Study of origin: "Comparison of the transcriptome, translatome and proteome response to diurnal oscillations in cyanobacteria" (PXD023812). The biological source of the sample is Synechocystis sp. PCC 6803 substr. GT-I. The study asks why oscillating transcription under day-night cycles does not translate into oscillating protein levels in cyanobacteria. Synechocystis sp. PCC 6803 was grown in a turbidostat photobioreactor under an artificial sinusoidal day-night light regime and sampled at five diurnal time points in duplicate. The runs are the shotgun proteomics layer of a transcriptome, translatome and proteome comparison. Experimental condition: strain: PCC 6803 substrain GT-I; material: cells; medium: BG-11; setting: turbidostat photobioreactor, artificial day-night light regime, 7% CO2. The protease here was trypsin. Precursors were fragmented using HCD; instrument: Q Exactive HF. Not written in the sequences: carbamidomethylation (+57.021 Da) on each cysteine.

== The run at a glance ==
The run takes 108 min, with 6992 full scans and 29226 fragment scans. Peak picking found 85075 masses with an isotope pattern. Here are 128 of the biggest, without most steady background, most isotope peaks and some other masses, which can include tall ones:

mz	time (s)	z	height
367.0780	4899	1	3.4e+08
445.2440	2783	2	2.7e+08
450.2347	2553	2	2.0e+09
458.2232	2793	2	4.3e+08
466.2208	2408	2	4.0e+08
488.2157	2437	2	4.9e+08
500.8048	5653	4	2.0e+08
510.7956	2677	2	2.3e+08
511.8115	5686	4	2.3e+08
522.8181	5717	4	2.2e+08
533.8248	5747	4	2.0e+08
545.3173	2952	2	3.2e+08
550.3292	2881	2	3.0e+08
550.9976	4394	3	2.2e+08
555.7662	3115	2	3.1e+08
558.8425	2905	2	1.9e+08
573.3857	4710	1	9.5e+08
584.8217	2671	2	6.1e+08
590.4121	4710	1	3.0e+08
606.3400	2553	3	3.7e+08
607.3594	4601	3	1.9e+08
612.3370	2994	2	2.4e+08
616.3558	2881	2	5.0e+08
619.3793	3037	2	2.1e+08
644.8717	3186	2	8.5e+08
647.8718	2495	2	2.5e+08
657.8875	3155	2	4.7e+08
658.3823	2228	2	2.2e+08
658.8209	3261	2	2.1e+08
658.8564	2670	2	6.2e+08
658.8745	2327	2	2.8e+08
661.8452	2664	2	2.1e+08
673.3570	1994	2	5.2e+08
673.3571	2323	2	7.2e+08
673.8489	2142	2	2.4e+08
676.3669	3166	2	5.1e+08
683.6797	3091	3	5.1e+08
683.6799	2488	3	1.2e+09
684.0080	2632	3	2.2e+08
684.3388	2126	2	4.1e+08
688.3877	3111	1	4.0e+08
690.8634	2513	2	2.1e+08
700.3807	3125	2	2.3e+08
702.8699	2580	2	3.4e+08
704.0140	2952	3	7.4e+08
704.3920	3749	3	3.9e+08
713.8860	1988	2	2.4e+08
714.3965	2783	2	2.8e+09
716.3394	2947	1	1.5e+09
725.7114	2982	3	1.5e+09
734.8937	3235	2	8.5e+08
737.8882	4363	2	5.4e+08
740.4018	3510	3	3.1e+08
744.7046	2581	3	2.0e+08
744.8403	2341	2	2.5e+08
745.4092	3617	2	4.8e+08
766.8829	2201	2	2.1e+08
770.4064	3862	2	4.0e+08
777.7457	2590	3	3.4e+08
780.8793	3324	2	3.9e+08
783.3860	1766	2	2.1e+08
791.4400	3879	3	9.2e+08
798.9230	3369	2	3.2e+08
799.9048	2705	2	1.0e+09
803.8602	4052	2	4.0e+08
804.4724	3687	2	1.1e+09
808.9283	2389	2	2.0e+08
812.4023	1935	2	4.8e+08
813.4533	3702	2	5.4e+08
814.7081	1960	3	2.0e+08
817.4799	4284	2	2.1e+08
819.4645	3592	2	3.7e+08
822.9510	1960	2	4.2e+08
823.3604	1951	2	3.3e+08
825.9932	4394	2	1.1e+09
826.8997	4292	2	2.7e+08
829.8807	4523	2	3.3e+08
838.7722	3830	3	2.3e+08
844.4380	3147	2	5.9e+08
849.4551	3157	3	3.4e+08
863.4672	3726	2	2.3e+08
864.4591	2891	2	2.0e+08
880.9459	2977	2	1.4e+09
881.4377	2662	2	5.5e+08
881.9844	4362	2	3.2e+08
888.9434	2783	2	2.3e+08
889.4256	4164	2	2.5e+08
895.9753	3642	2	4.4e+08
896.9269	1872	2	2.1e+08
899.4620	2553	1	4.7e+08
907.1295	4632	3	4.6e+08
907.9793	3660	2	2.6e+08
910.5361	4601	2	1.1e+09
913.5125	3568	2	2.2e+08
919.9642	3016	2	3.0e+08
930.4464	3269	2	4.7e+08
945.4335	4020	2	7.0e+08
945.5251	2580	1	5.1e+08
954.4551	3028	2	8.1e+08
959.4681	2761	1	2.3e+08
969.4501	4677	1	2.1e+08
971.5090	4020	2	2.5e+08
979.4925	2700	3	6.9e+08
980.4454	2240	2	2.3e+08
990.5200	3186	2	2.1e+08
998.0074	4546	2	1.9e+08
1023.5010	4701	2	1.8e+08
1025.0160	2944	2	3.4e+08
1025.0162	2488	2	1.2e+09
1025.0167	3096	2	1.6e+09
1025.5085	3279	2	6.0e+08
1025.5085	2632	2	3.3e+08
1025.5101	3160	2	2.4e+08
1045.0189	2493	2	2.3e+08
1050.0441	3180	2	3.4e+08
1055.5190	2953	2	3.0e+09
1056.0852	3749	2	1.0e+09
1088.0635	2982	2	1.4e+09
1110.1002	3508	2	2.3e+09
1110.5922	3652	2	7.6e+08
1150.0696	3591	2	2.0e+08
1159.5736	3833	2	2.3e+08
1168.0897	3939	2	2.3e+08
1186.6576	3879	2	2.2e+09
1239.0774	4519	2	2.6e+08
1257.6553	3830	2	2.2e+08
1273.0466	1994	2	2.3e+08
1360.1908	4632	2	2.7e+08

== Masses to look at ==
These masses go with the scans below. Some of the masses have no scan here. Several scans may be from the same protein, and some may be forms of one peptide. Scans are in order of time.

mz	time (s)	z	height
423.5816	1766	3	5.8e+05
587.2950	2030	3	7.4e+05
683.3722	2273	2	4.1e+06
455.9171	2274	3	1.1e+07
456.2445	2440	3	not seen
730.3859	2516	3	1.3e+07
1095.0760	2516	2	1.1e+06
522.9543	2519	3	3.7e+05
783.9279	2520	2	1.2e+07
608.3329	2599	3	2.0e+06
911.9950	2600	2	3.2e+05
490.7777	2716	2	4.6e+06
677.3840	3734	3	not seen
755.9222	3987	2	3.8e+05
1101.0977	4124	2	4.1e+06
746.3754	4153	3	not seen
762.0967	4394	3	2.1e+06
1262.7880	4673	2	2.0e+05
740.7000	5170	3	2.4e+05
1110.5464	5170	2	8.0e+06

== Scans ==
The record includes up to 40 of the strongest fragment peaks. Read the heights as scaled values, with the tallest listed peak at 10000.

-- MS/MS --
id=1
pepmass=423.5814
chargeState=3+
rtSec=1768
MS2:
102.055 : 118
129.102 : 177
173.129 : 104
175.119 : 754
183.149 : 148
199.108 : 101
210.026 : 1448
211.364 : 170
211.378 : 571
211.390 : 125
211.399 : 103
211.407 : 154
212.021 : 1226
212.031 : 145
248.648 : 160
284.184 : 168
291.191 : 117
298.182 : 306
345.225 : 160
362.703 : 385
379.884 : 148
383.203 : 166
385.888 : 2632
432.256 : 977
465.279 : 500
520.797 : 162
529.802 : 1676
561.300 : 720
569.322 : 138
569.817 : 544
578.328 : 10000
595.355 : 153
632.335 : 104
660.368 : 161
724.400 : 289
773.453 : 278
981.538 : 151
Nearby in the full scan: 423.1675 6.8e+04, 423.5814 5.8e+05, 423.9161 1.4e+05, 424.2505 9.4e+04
Matched peaks: 175.119 is y1 +R; 345.225 is y3 +AV; 432.256 is y4 +S; 561.300 is y5 +E; 660.368 is y6 +V; 773.453 is y7 +I; 465.279 is y8^2 +R; 529.802 is y9^2 +E; 578.328 is y10^2 +P; 385.888 is y10^3; 248.648 is b4^2; 520.797 is y9-H2O^2; 569.322 is y10-H2O^2; 569.817 is y10-NH3^2; 183.149 is a2; 383.203 is PER internal; 595.355 is PERIV internal; 724.400 is PERIVE internal; 102.055 is immonium E
Potential peptides:
* LPERIVESAVR, 99%
Protein: Large ribosomal subunit protein uL13 (rplM, P73294)

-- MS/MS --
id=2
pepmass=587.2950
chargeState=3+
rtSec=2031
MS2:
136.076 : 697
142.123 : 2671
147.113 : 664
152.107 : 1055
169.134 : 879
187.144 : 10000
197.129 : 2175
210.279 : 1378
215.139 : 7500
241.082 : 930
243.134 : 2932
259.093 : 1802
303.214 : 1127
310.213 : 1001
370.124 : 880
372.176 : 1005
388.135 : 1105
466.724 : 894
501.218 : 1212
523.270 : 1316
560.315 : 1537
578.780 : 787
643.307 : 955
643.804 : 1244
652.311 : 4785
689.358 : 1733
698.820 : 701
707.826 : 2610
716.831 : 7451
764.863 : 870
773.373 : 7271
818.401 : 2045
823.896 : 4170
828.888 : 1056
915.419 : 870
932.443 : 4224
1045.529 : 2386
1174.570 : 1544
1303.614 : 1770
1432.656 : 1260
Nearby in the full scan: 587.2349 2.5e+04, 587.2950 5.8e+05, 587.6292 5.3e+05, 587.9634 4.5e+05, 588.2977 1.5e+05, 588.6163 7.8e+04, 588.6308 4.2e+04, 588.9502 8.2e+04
Matched peaks: 147.113 is y1 +K; 303.214 is y2 +R; 560.315 is y4 +QE; 689.358 is y5 +E; 818.401 is y6 +E; 932.443 is y7 +N; 466.724 is y7^2; 1045.529 is y8 +L; 523.270 is y8^2; 1174.570 is y9 +E; 1303.614 is y10 +E; 652.311 is y10^2; 1432.656 is y11 +E; 716.831 is y11^2; 773.373 is y12^2 +I; 823.896 is y13^2 +T; 215.139 is b2 +LT; 915.419 is y7-NH3; 578.780 is y9-H2O^2; 643.307 is y10-H2O^2; 707.826 is y11-H2O^2; 764.863 is y12-NH3^2; 197.129 is b2-H2O; 310.213 is b3-H2O; 187.144 is a2; 241.082 is EE-H2O internal; 243.134 is IE internal; 259.093 is EE internal; 370.124 is EEE-H2O internal; 372.176 is IEE internal; 388.135 is EEE internal; 501.218 is IEEE internal; 643.804 is y10-H2O^2+i
Potential peptides:
* LTIEEELNEEQERK, 99%
Protein: Slr1301 protein (slr1301, P72839)

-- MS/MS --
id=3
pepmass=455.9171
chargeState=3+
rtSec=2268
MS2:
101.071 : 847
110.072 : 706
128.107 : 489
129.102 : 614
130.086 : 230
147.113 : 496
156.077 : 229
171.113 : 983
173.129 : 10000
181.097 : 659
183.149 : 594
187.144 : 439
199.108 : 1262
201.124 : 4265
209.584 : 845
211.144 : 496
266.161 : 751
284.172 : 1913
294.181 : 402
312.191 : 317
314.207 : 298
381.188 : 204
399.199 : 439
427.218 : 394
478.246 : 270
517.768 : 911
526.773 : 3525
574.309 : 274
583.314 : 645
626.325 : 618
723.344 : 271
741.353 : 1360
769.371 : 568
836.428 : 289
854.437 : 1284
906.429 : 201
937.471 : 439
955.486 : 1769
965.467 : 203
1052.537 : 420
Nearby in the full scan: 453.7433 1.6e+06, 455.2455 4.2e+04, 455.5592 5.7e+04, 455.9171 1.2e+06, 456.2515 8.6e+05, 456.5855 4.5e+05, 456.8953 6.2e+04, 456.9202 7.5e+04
Matched peaks: 147.113 is y1 +K; 284.172 is y2 +H; 399.199 is y3 +D; 626.325 is y5 +NL; 741.353 is y6 +D; 854.437 is y7 +I; 955.486 is y8 +T; 478.246 is y8^2; 1052.537 is y9 +P; 526.773 is y9^2; 583.314 is y10^2 +L; 201.124 is b2 +TV; 314.207 is b3 +L; 129.102 is y1-H2O; 130.086 is y1-NH3; 266.161 is y2-H2O; 381.188 is y3-H2O; 723.344 is y6-H2O; 836.428 is y7-H2O; 937.471 is y8-H2O; 517.768 is y9-H2O^2; 574.309 is y10-H2O^2; 173.129 is a2; 171.113 is PT-CO internal; 181.097 is PT-H2O internal; 183.149 is LP-CO internal; 199.108 is PT internal; 211.144 is LP internal; 294.181 is LPT-H2O internal; 312.191 is LPT internal; 427.218 is PTID internal; 110.072 is immonium H
Potential peptides:
* TVLPTIDNLDHK, 99%
Protein: Large ribosomal subunit protein uL13 (rplM, P73294)

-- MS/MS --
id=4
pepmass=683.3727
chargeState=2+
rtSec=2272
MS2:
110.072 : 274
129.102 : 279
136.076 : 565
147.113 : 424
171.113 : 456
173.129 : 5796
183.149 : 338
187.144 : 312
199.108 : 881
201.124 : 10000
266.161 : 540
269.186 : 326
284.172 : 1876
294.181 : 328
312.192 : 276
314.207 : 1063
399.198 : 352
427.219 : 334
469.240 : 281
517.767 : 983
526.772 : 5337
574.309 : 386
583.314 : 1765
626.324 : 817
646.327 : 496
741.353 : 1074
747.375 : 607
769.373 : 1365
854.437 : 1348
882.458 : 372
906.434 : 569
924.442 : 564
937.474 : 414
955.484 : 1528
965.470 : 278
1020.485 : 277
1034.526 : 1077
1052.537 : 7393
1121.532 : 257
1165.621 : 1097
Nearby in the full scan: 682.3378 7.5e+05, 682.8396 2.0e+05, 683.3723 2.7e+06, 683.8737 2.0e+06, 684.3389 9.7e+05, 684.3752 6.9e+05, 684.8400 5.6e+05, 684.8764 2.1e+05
Same neutral mass as scan 3, at another charge and at about the same time. Shared peaks include that scan's y3, y5, y6, y7, y8, y9, y9^2 and y10^2.
Matched peaks: 147.113 is y1 +K; 284.172 is y2 +H; 399.198 is y3 +D; 626.324 is y5 +NL; 741.353 is y6 +D; 854.437 is y7 +I; 955.484 is y8 +T; 1052.537 is y9 +P; 526.772 is y9^2; 1165.621 is y10 +L; 583.314 is y10^2; 201.124 is b2 +TV; 314.207 is b3 +L; 129.102 is y1-H2O; 266.161 is y2-H2O; 937.474 is y8-H2O; 469.240 is y8-H2O^2; 1034.526 is y9-H2O; 517.767 is y9-H2O^2; 574.309 is y10-H2O^2; 173.129 is a2; 171.113 is PT-CO internal; 199.108 is PT internal; 294.181 is LPT-H2O internal; 312.192 is LPT internal; 427.219 is PTID internal; 110.072 is immonium H
Potential peptides:
* TVLPTIDNLDHK, 99%
Protein: Large ribosomal subunit protein uL13 (rplM, P73294)
Probably co-isolated: VFTSWTGGGAAASR [z=2] - 646.327 is y8; 747.375 is y9; 1020.485 is y11; 1121.532 is y12

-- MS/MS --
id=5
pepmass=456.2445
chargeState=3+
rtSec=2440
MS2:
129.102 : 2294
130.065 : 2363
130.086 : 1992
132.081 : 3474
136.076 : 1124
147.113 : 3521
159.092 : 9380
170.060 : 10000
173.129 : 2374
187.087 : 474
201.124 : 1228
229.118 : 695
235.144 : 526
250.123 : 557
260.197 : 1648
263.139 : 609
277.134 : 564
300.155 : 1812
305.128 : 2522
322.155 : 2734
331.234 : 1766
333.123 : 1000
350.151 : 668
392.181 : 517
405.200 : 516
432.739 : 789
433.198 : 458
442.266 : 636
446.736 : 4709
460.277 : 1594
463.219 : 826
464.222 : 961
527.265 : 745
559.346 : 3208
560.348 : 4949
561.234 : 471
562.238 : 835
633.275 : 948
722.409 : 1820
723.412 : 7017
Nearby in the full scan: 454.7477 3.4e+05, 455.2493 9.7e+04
Matched peaks: no assignments
Potential peptides: no peptide assigned

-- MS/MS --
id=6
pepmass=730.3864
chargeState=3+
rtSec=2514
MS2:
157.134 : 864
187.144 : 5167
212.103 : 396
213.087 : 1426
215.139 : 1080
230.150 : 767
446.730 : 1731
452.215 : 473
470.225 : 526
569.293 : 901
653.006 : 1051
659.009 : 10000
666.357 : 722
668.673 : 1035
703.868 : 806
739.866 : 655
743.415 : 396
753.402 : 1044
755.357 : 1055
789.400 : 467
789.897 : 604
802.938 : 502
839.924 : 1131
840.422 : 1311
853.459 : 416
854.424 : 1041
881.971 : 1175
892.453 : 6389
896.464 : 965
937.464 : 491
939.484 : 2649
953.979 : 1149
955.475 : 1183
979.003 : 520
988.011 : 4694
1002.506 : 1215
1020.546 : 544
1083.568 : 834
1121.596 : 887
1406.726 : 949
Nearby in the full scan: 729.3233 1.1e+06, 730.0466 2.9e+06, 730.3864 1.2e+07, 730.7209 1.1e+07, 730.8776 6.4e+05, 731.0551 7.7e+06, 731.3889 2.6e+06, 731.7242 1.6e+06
Matched peaks: 666.357 is y5; 892.453 is y7 +PE; 446.730 is y7^2; 1020.546 is y8 +K; 1121.596 is y9 +T; 1406.726 is y12 +GEV; 703.868 is y12^2; 753.402 is y13^2 +V; 802.938 is y14^2 +V; 853.459 is y15^2 +T; 881.971 is y16^2 +G; 939.484 is y17^2 +N(+0.98); 988.011 is y18^2 +P; 659.009 is y18^3; 215.139 is b2 +TL; 979.003 is y18-H2O^2; 187.144 is a2; 213.087 is PN(+0.98) internal; 230.150 is TK internal; 470.225 is PN(+0.98)GTV internal; 569.293 is PN(+0.98)GTVV internal
Potential peptides:
* TLPN(+0.98)GTVVGEVTKPETINYR, 99%
Protein: DNA-directed RNA polymerase subunit gamma (rpoC1, P74177)

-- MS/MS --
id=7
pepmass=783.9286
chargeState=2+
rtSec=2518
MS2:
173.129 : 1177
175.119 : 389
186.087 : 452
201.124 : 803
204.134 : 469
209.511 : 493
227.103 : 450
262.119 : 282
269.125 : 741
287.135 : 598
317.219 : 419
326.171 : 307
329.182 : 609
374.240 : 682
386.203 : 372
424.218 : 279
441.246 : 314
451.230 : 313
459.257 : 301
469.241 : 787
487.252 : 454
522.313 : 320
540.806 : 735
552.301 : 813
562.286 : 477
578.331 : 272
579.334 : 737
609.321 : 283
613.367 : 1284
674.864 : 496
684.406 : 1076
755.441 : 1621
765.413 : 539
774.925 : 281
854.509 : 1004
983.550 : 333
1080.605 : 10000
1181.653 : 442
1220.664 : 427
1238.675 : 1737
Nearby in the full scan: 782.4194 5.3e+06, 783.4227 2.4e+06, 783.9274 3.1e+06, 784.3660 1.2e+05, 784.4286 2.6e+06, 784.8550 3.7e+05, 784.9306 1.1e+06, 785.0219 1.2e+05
Matched peaks: 175.119 is y1 +R; 613.367 is y5; 684.406 is y6 +A; 755.441 is y7 +A; 854.509 is y8 +V; 983.550 is y9 +E; 1080.605 is y10 +P; 540.806 is y10^2; 1181.653 is y11 +T; 1238.675 is y12 +G; 201.124 is b2 +SL; 329.182 is b3 +Q; 386.203 is b4 +G; 487.252 is b5 +T; 1220.664 is y12-H2O; 674.864 is y13-H2O^2; 469.241 is b5-H2O; 173.129 is a2; 459.257 is a5; 774.925 is parent-H2O^2; 186.087 is QG internal; 227.103 is PE internal; 269.125 is QGT-H2O internal; 287.135 is QGT internal; 326.171 is PEV internal
Potential peptides:
* SLQGTPEVAAPELVR, 99%
Protein: Slr1301 protein (slr1301, P72839)

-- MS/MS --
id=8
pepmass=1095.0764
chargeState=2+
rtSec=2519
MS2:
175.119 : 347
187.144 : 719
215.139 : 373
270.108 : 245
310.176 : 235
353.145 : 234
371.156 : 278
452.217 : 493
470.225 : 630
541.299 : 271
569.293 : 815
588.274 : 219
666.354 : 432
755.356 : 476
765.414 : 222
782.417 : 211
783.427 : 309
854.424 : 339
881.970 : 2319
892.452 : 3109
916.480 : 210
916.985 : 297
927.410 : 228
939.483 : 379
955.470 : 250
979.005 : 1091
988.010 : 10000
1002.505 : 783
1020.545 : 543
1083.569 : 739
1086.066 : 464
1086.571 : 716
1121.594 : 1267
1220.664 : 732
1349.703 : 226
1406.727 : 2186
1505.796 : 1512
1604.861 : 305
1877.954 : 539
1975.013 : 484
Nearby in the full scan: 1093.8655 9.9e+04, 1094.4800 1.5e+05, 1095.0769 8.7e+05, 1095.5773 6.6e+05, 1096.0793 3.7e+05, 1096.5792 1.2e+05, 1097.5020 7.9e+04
The same neutral mass as scan 6, in a different charge state and at about the same time. Shared peaks include scan 6's y5, y7, y8, y9, y12, y16^2, y17^2 and y18^2.
Matched peaks: 175.119 is y1 +R; 666.354 is y5; 892.452 is y7 +PE; 1020.545 is y8 +K; 1121.594 is y9 +T; 1220.664 is y10 +V; 1349.703 is y11 +E; 1406.727 is y12 +G; 1505.796 is y13 +V; 1604.861 is y14 +V; 881.970 is y16^2 +GT; 1877.954 is y17 +N(+0.98); 939.483 is y17^2; 1975.013 is y18 +P; 988.010 is y18^2; 215.139 is b2 +TL; 783.427 is b8; 979.005 is y18-H2O^2; 765.414 is b8-H2O; 187.144 is a2; 1086.066 is parent-H2O^2; 1086.571 is parent-NH3^2; 270.108 is PN(+0.98)G internal; 371.156 is PN(+0.98)GT internal; 470.225 is PN(+0.98)GTV internal; 569.293 is PN(+0.98)GTVV internal
Potential peptides:
* TLPN(+0.98)GTVVGEVTKPETINYR, 99%
Protein: DNA-directed RNA polymerase subunit gamma (rpoC1, P74177)

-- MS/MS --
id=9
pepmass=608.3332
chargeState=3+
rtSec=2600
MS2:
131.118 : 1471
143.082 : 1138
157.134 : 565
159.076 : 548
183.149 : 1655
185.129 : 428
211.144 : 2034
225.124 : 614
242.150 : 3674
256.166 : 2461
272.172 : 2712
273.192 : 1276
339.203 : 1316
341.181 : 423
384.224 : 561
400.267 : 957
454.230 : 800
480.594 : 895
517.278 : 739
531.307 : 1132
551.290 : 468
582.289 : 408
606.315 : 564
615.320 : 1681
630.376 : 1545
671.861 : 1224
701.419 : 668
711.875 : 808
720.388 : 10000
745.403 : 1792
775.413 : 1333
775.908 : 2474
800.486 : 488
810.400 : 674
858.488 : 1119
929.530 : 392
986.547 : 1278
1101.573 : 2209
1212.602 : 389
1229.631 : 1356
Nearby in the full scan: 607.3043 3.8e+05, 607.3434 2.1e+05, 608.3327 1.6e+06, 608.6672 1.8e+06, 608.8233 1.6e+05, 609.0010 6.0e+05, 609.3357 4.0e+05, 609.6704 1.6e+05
Matched peaks: 272.172 is y2 +PR; 400.267 is y3 +K; 531.307 is y4 +M; 630.376 is y5 +V; 745.403 is y6 +D; 858.488 is y7 +L; 986.547 is y8 +Q; 1101.573 is y9 +D; 551.290 is y9^2; 1229.631 is y10 +Q; 615.320 is y10^2; 671.861 is y11^2 +L; 720.388 is y12^2 +P; 143.082 is b2 +AA; 256.166 is b3 +L; 384.224 is b4 +Q; 1212.602 is y10-NH3; 606.315 is y10-H2O^2; 711.875 is y12-NH3^2; 775.413 is y13-H2O^2; 775.908 is y13-NH3^2; 157.134 is AL-CO internal; 183.149 is PL-CO internal; 185.129 is AL internal; 211.144 is PL internal; 242.150 is LQ internal; 339.203 is LQP internal; 454.230 is PLQD internal; 582.289 is PLQDQ internal
Potential peptides:
* AALQPLQDQLDVMKPR, 99%
Protein: Slr1301 protein (slr1301, P72839)

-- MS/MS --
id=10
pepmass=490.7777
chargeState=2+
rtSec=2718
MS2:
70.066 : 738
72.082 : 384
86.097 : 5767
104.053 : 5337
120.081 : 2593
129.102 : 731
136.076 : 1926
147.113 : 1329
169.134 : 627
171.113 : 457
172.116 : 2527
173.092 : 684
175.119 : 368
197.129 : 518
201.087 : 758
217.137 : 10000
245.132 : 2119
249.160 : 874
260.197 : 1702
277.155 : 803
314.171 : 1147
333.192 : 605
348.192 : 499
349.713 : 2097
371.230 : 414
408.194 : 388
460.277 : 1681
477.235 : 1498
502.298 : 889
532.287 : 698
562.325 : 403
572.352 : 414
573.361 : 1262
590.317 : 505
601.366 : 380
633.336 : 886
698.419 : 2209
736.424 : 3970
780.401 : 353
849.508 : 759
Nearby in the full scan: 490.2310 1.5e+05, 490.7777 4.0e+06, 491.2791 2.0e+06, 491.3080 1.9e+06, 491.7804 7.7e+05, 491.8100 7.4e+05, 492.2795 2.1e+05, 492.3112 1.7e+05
Matched peaks: 147.113 is y1 +K; 260.197 is y2 +I; 460.277 is y4 +AE; 573.361 is y5 +L; 736.424 is y6 +Y; 849.508 is y7 +L; 245.132 is b2 +ML; 408.194 is b3 +Y; 129.102 is y1-H2O; 371.230 is y3-H2O; 217.137 is a2; 173.092 is AE-CO internal; 201.087 is AE internal; 249.160 is LY-CO internal; 277.155 is LY internal; 314.171 is LAE internal; 348.192 is YLA internal; 477.235 is YLAE internal; 86.097 is immonium L/I; 104.053 is immonium M; 136.076 is immonium Y
Potential peptides:
* MLYLAEIK, 99%
Protein: Slr1301 protein (slr1301, P72839)

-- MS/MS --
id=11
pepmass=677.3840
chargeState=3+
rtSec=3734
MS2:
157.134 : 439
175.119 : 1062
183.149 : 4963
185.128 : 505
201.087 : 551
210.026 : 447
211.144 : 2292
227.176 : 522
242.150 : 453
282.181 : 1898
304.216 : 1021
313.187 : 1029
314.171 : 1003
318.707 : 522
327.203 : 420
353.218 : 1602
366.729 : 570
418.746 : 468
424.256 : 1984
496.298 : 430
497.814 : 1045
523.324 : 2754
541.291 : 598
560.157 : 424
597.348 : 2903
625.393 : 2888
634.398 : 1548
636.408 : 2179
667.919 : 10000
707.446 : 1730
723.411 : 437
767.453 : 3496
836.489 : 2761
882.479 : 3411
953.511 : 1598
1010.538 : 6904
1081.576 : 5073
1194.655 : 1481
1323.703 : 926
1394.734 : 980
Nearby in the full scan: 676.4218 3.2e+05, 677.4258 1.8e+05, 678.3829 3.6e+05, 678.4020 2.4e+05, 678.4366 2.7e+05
Matched peaks: 175.119 is y1 +R; 496.298 is y4 +AHL; 597.348 is y5 +T; 767.453 is y7 +GI; 882.479 is y8 +D; 953.511 is y9 +A; 1010.538 is y10 +G; 1081.576 is y11 +A; 541.291 is y11^2; 1194.655 is y12 +L; 1323.703 is y13 +E; 1394.734 is y14 +A; 211.144 is b2 +PI; 282.181 is b3 +A; 353.218 is b4 +A; 424.256 is b5 +A; 523.324 is b6 +V; 636.408 is b7 +L; 707.446 is b8 +A; 836.489 is b9 +E; 183.149 is a2; 157.134 is IA-CO internal; 185.128 is IA internal; 201.087 is AE internal; 242.150 is AAV internal; 313.187 is AAAV internal; 314.171 is LAE internal; 327.203 is IAAA internal
Potential peptides:
* PIAAAVLAELAGADGITAHLR, 99%
Protein: Pyridoxine 5'-phosphate synthase (pdxJ, P72776)

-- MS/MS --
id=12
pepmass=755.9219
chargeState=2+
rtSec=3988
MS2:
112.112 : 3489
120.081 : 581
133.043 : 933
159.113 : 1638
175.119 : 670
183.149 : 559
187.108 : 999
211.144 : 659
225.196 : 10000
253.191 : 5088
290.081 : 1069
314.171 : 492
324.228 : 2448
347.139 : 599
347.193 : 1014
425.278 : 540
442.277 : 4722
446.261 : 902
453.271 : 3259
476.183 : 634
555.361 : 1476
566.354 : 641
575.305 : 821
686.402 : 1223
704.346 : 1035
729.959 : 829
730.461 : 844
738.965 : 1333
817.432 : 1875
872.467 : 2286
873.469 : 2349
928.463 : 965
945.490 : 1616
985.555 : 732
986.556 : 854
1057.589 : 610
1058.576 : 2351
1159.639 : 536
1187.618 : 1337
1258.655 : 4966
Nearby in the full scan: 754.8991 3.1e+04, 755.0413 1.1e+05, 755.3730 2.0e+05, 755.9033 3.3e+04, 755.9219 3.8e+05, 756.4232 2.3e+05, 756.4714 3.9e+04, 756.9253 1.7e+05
Matched peaks: 347.193 is y3 +AEK; 446.261 is y4 +V; 575.305 is y5 +E; 704.346 is y6 +E; 817.432 is y7 +L; 945.490 is y8 +Q; 1058.576 is y9 +L; 1187.618 is y10 +E; 1258.655 is y11 +A; 253.191 is b2 +(+26.02)-LL; 324.228 is b3 +A; 453.271 is b4 +E; 566.354 is b5 +L; 928.463 is y8-NH3; 112.112 is a1; 225.196 is a2; 425.278 is a4; 314.171 is LAE internal
Potential peptides:
* (+26.02)-LLAELQLEEVAEK, 80%
Protein: DNA-directed RNA polymerase subunit gamma (rpoC1, P74177), if the peptide is right

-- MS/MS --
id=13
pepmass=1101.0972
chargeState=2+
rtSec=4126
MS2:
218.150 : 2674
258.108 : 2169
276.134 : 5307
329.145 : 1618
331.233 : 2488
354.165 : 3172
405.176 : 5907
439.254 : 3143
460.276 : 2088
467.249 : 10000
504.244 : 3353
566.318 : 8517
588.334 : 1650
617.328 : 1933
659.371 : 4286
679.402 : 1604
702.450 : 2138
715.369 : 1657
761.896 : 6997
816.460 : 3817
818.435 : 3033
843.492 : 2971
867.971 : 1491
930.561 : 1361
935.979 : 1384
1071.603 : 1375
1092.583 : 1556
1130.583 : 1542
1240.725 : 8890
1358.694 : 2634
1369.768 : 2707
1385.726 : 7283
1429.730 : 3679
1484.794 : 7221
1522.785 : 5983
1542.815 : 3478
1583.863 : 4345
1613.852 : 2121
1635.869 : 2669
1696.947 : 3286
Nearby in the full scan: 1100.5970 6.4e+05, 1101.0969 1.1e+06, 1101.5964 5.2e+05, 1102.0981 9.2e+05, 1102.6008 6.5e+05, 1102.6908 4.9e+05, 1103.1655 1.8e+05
Matched peaks: 218.150 is y2 +AK; 331.233 is y3 +L; 460.276 is y4 +E; 588.334 is y5 +Q; 659.371 is y6 +A; 843.492 is y8 +AI; 1071.603 is y10 +LD; 1385.726 is y13 +GQE; 1522.785 is y14 +H; 761.896 is y14^2; 1635.869 is y15 +I; 818.435 is y15^2; 867.971 is y16^2 +V; 354.165 is b3 +(-17.03)-QEL; 467.249 is b4 +L; 566.318 is b5 +V; 679.402 is b6 +I; 816.460 is b7 +H; 1130.583 is b10 +GQE; 1358.694 is b12 +LD; 1429.730 is b13 +A; 715.369 is b13^2; 1542.815 is b14 +I; 1613.852 is b15 +A; 935.979 is b17^2 +QE; 439.254 is a4; 1092.583 is parent-NH3^2; 258.108 is QE internal; 329.145 is AQE internal
Potential peptides:
* (-17.03)-QELLVIHGQELDAIAQELAK, 99%
Protein: Slr1301 protein (slr1301, P72839)

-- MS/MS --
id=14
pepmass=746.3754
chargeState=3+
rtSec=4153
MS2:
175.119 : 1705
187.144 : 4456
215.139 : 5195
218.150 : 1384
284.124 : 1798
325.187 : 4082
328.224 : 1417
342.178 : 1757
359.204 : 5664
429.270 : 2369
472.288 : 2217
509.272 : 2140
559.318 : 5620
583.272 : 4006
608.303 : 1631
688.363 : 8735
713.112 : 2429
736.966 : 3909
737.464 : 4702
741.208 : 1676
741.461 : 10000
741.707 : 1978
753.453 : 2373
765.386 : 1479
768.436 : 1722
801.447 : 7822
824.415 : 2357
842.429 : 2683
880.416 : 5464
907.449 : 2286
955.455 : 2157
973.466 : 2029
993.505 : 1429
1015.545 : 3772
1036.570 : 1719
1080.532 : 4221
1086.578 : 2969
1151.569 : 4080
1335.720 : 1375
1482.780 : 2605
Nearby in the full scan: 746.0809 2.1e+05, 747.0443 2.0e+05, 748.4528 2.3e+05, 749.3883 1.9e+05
Matched peaks: 218.150 is y2 +AK; 509.272 is y4 +YQ; 765.386 is y6 +QQ; 880.416 is y7 +D; 993.505 is y8 +L; 1080.532 is y9 +S; 1151.569 is y10 +A; 842.429 is b8; 973.466 is b9 +M; 824.415 is b8-H2O; 955.455 is b9-H2O
Potential peptides:
* QGLAEIETMIASLDQQYQAK, 90%
Protein: Slr1301 protein (slr1301, P72839)

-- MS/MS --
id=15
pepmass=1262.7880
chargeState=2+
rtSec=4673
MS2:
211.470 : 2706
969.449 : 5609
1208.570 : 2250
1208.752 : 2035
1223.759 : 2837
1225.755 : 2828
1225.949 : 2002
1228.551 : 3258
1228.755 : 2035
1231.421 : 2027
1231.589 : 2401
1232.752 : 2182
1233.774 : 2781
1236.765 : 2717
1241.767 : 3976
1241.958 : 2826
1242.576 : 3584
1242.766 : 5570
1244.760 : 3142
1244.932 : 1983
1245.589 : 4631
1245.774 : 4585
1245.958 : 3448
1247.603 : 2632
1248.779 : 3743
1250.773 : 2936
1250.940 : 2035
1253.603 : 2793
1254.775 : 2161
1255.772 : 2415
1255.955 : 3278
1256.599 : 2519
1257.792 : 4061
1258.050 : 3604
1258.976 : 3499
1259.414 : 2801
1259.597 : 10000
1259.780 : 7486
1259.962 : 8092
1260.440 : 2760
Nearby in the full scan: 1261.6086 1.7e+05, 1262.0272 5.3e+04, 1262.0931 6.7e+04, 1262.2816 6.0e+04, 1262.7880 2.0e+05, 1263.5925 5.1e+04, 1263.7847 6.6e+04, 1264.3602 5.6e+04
Matched peaks: no assignments
Potential peptides: no reliable match

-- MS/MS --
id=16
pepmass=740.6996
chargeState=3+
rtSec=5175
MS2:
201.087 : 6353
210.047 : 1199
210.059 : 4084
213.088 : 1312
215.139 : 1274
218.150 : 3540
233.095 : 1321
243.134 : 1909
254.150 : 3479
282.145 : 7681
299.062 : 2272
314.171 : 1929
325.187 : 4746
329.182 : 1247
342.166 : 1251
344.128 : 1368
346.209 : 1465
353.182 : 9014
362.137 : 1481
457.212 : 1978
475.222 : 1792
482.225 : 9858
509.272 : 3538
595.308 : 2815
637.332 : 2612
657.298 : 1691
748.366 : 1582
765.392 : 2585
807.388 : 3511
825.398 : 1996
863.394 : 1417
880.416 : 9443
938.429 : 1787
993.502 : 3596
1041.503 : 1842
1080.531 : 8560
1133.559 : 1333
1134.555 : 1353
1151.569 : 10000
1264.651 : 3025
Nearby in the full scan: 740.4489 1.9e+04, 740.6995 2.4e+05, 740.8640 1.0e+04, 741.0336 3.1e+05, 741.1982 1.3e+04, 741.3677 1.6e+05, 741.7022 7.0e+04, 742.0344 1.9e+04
Against scan 14, this peptide measures about 17.03 Da lighter. Shared peaks include that scan's y2, y4, y6, y7, y8, y9 and y10. Shifted by that mass: that scan's b8 to 825.398.
Matched peaks: 218.150 is y2 +AK; 346.209 is y3 +Q; 509.272 is y4 +Y; 637.332 is y5 +Q; 765.392 is y6 +Q; 880.416 is y7 +D; 993.502 is y8 +L; 1080.531 is y9 +S; 1151.569 is y10 +A; 1264.651 is y11 +I; 282.145 is b3 +(-17.03)-QGL; 353.182 is b4 +A; 482.225 is b5 +E; 595.308 is b6 +I; 825.398 is b8 +ET; 329.182 is y3-NH3; 748.366 is y6-NH3; 863.394 is y7-NH3; 1133.559 is y10-H2O; 807.388 is b8-H2O; 938.429 is b9-H2O; 254.150 is a3; 325.187 is a4; 201.087 is AE internal; 215.139 is EI-CO internal; 233.095 is TM internal; 243.134 is EI internal; 314.171 is LAE internal; 344.128 is ETM-H2O internal; 362.137 is ETM internal; 475.222 is IETM internal; 1134.555 is y10-H2O+i
Potential peptides:
* (-17.03)-QGLAEIETMIASLDQQYQAK, 99%
Protein: Slr1301 protein (slr1301, P72839)

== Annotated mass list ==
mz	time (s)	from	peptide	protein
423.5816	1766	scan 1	LPERIVESAVR	rplM
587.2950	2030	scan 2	LTIEEELNEEQERK	Slr1301 protein (P72839)
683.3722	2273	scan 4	TVLPTIDNLDHK	rplM
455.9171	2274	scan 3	TVLPTIDNLDHK	rplM
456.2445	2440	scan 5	unassigned	-
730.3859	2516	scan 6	TLPN(+0.98)GTVVGEVTKPETINYR	rpoC1
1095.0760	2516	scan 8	TLPN(+0.98)GTVVGEVTKPETINYR	rpoC1
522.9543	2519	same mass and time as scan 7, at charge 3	SLQGTPEVAAPELVR	Slr1301 protein (P72839)
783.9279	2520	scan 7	SLQGTPEVAAPELVR	Slr1301 protein (P72839)
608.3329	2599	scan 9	AALQPLQDQLDVMKPR	Slr1301 protein (P72839)
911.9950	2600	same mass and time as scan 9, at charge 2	AALQPLQDQLDVMKPR	Slr1301 protein (P72839)
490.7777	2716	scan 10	MLYLAEIK	Slr1301 protein (P72839)
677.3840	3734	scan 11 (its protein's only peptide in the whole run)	PIAAAVLAELAGADGITAHLR	pdxJ (rests on one peptide)
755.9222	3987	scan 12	(+26.02)-LLAELQLEEVAEK (uncertain)	rpoC1, if the peptide is right
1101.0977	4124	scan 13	(-17.03)-QELLVIHGQELDAIAQELAK	Slr1301 protein (P72839)
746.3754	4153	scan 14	QGLAEIETMIASLDQQYQAK	Slr1301 protein (P72839)
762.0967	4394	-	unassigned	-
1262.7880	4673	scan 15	unassigned	-
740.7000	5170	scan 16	(-17.03)-QGLAEIETMIASLDQQYQAK	Slr1301 protein (P72839)
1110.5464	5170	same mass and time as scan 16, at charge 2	(-17.03)-QGLAEIETMIASLDQQYQAK	Slr1301 protein (P72839)

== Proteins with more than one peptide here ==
- Scans 1, 3 and 4: 2 peptides of Large ribosomal subunit protein uL13 (rplM, P73294). These scans cover residues 4-15 and 97-107 of its 151 residues.
- Scans 2, 7, 9, 10, 13, 14 and 16: 6 peptides of Slr1301 protein (slr1301, P72839). These scans cover residues 1-8, 66-80, 239-258, 371-384, 460-479 and 509-524 of its 535 residues.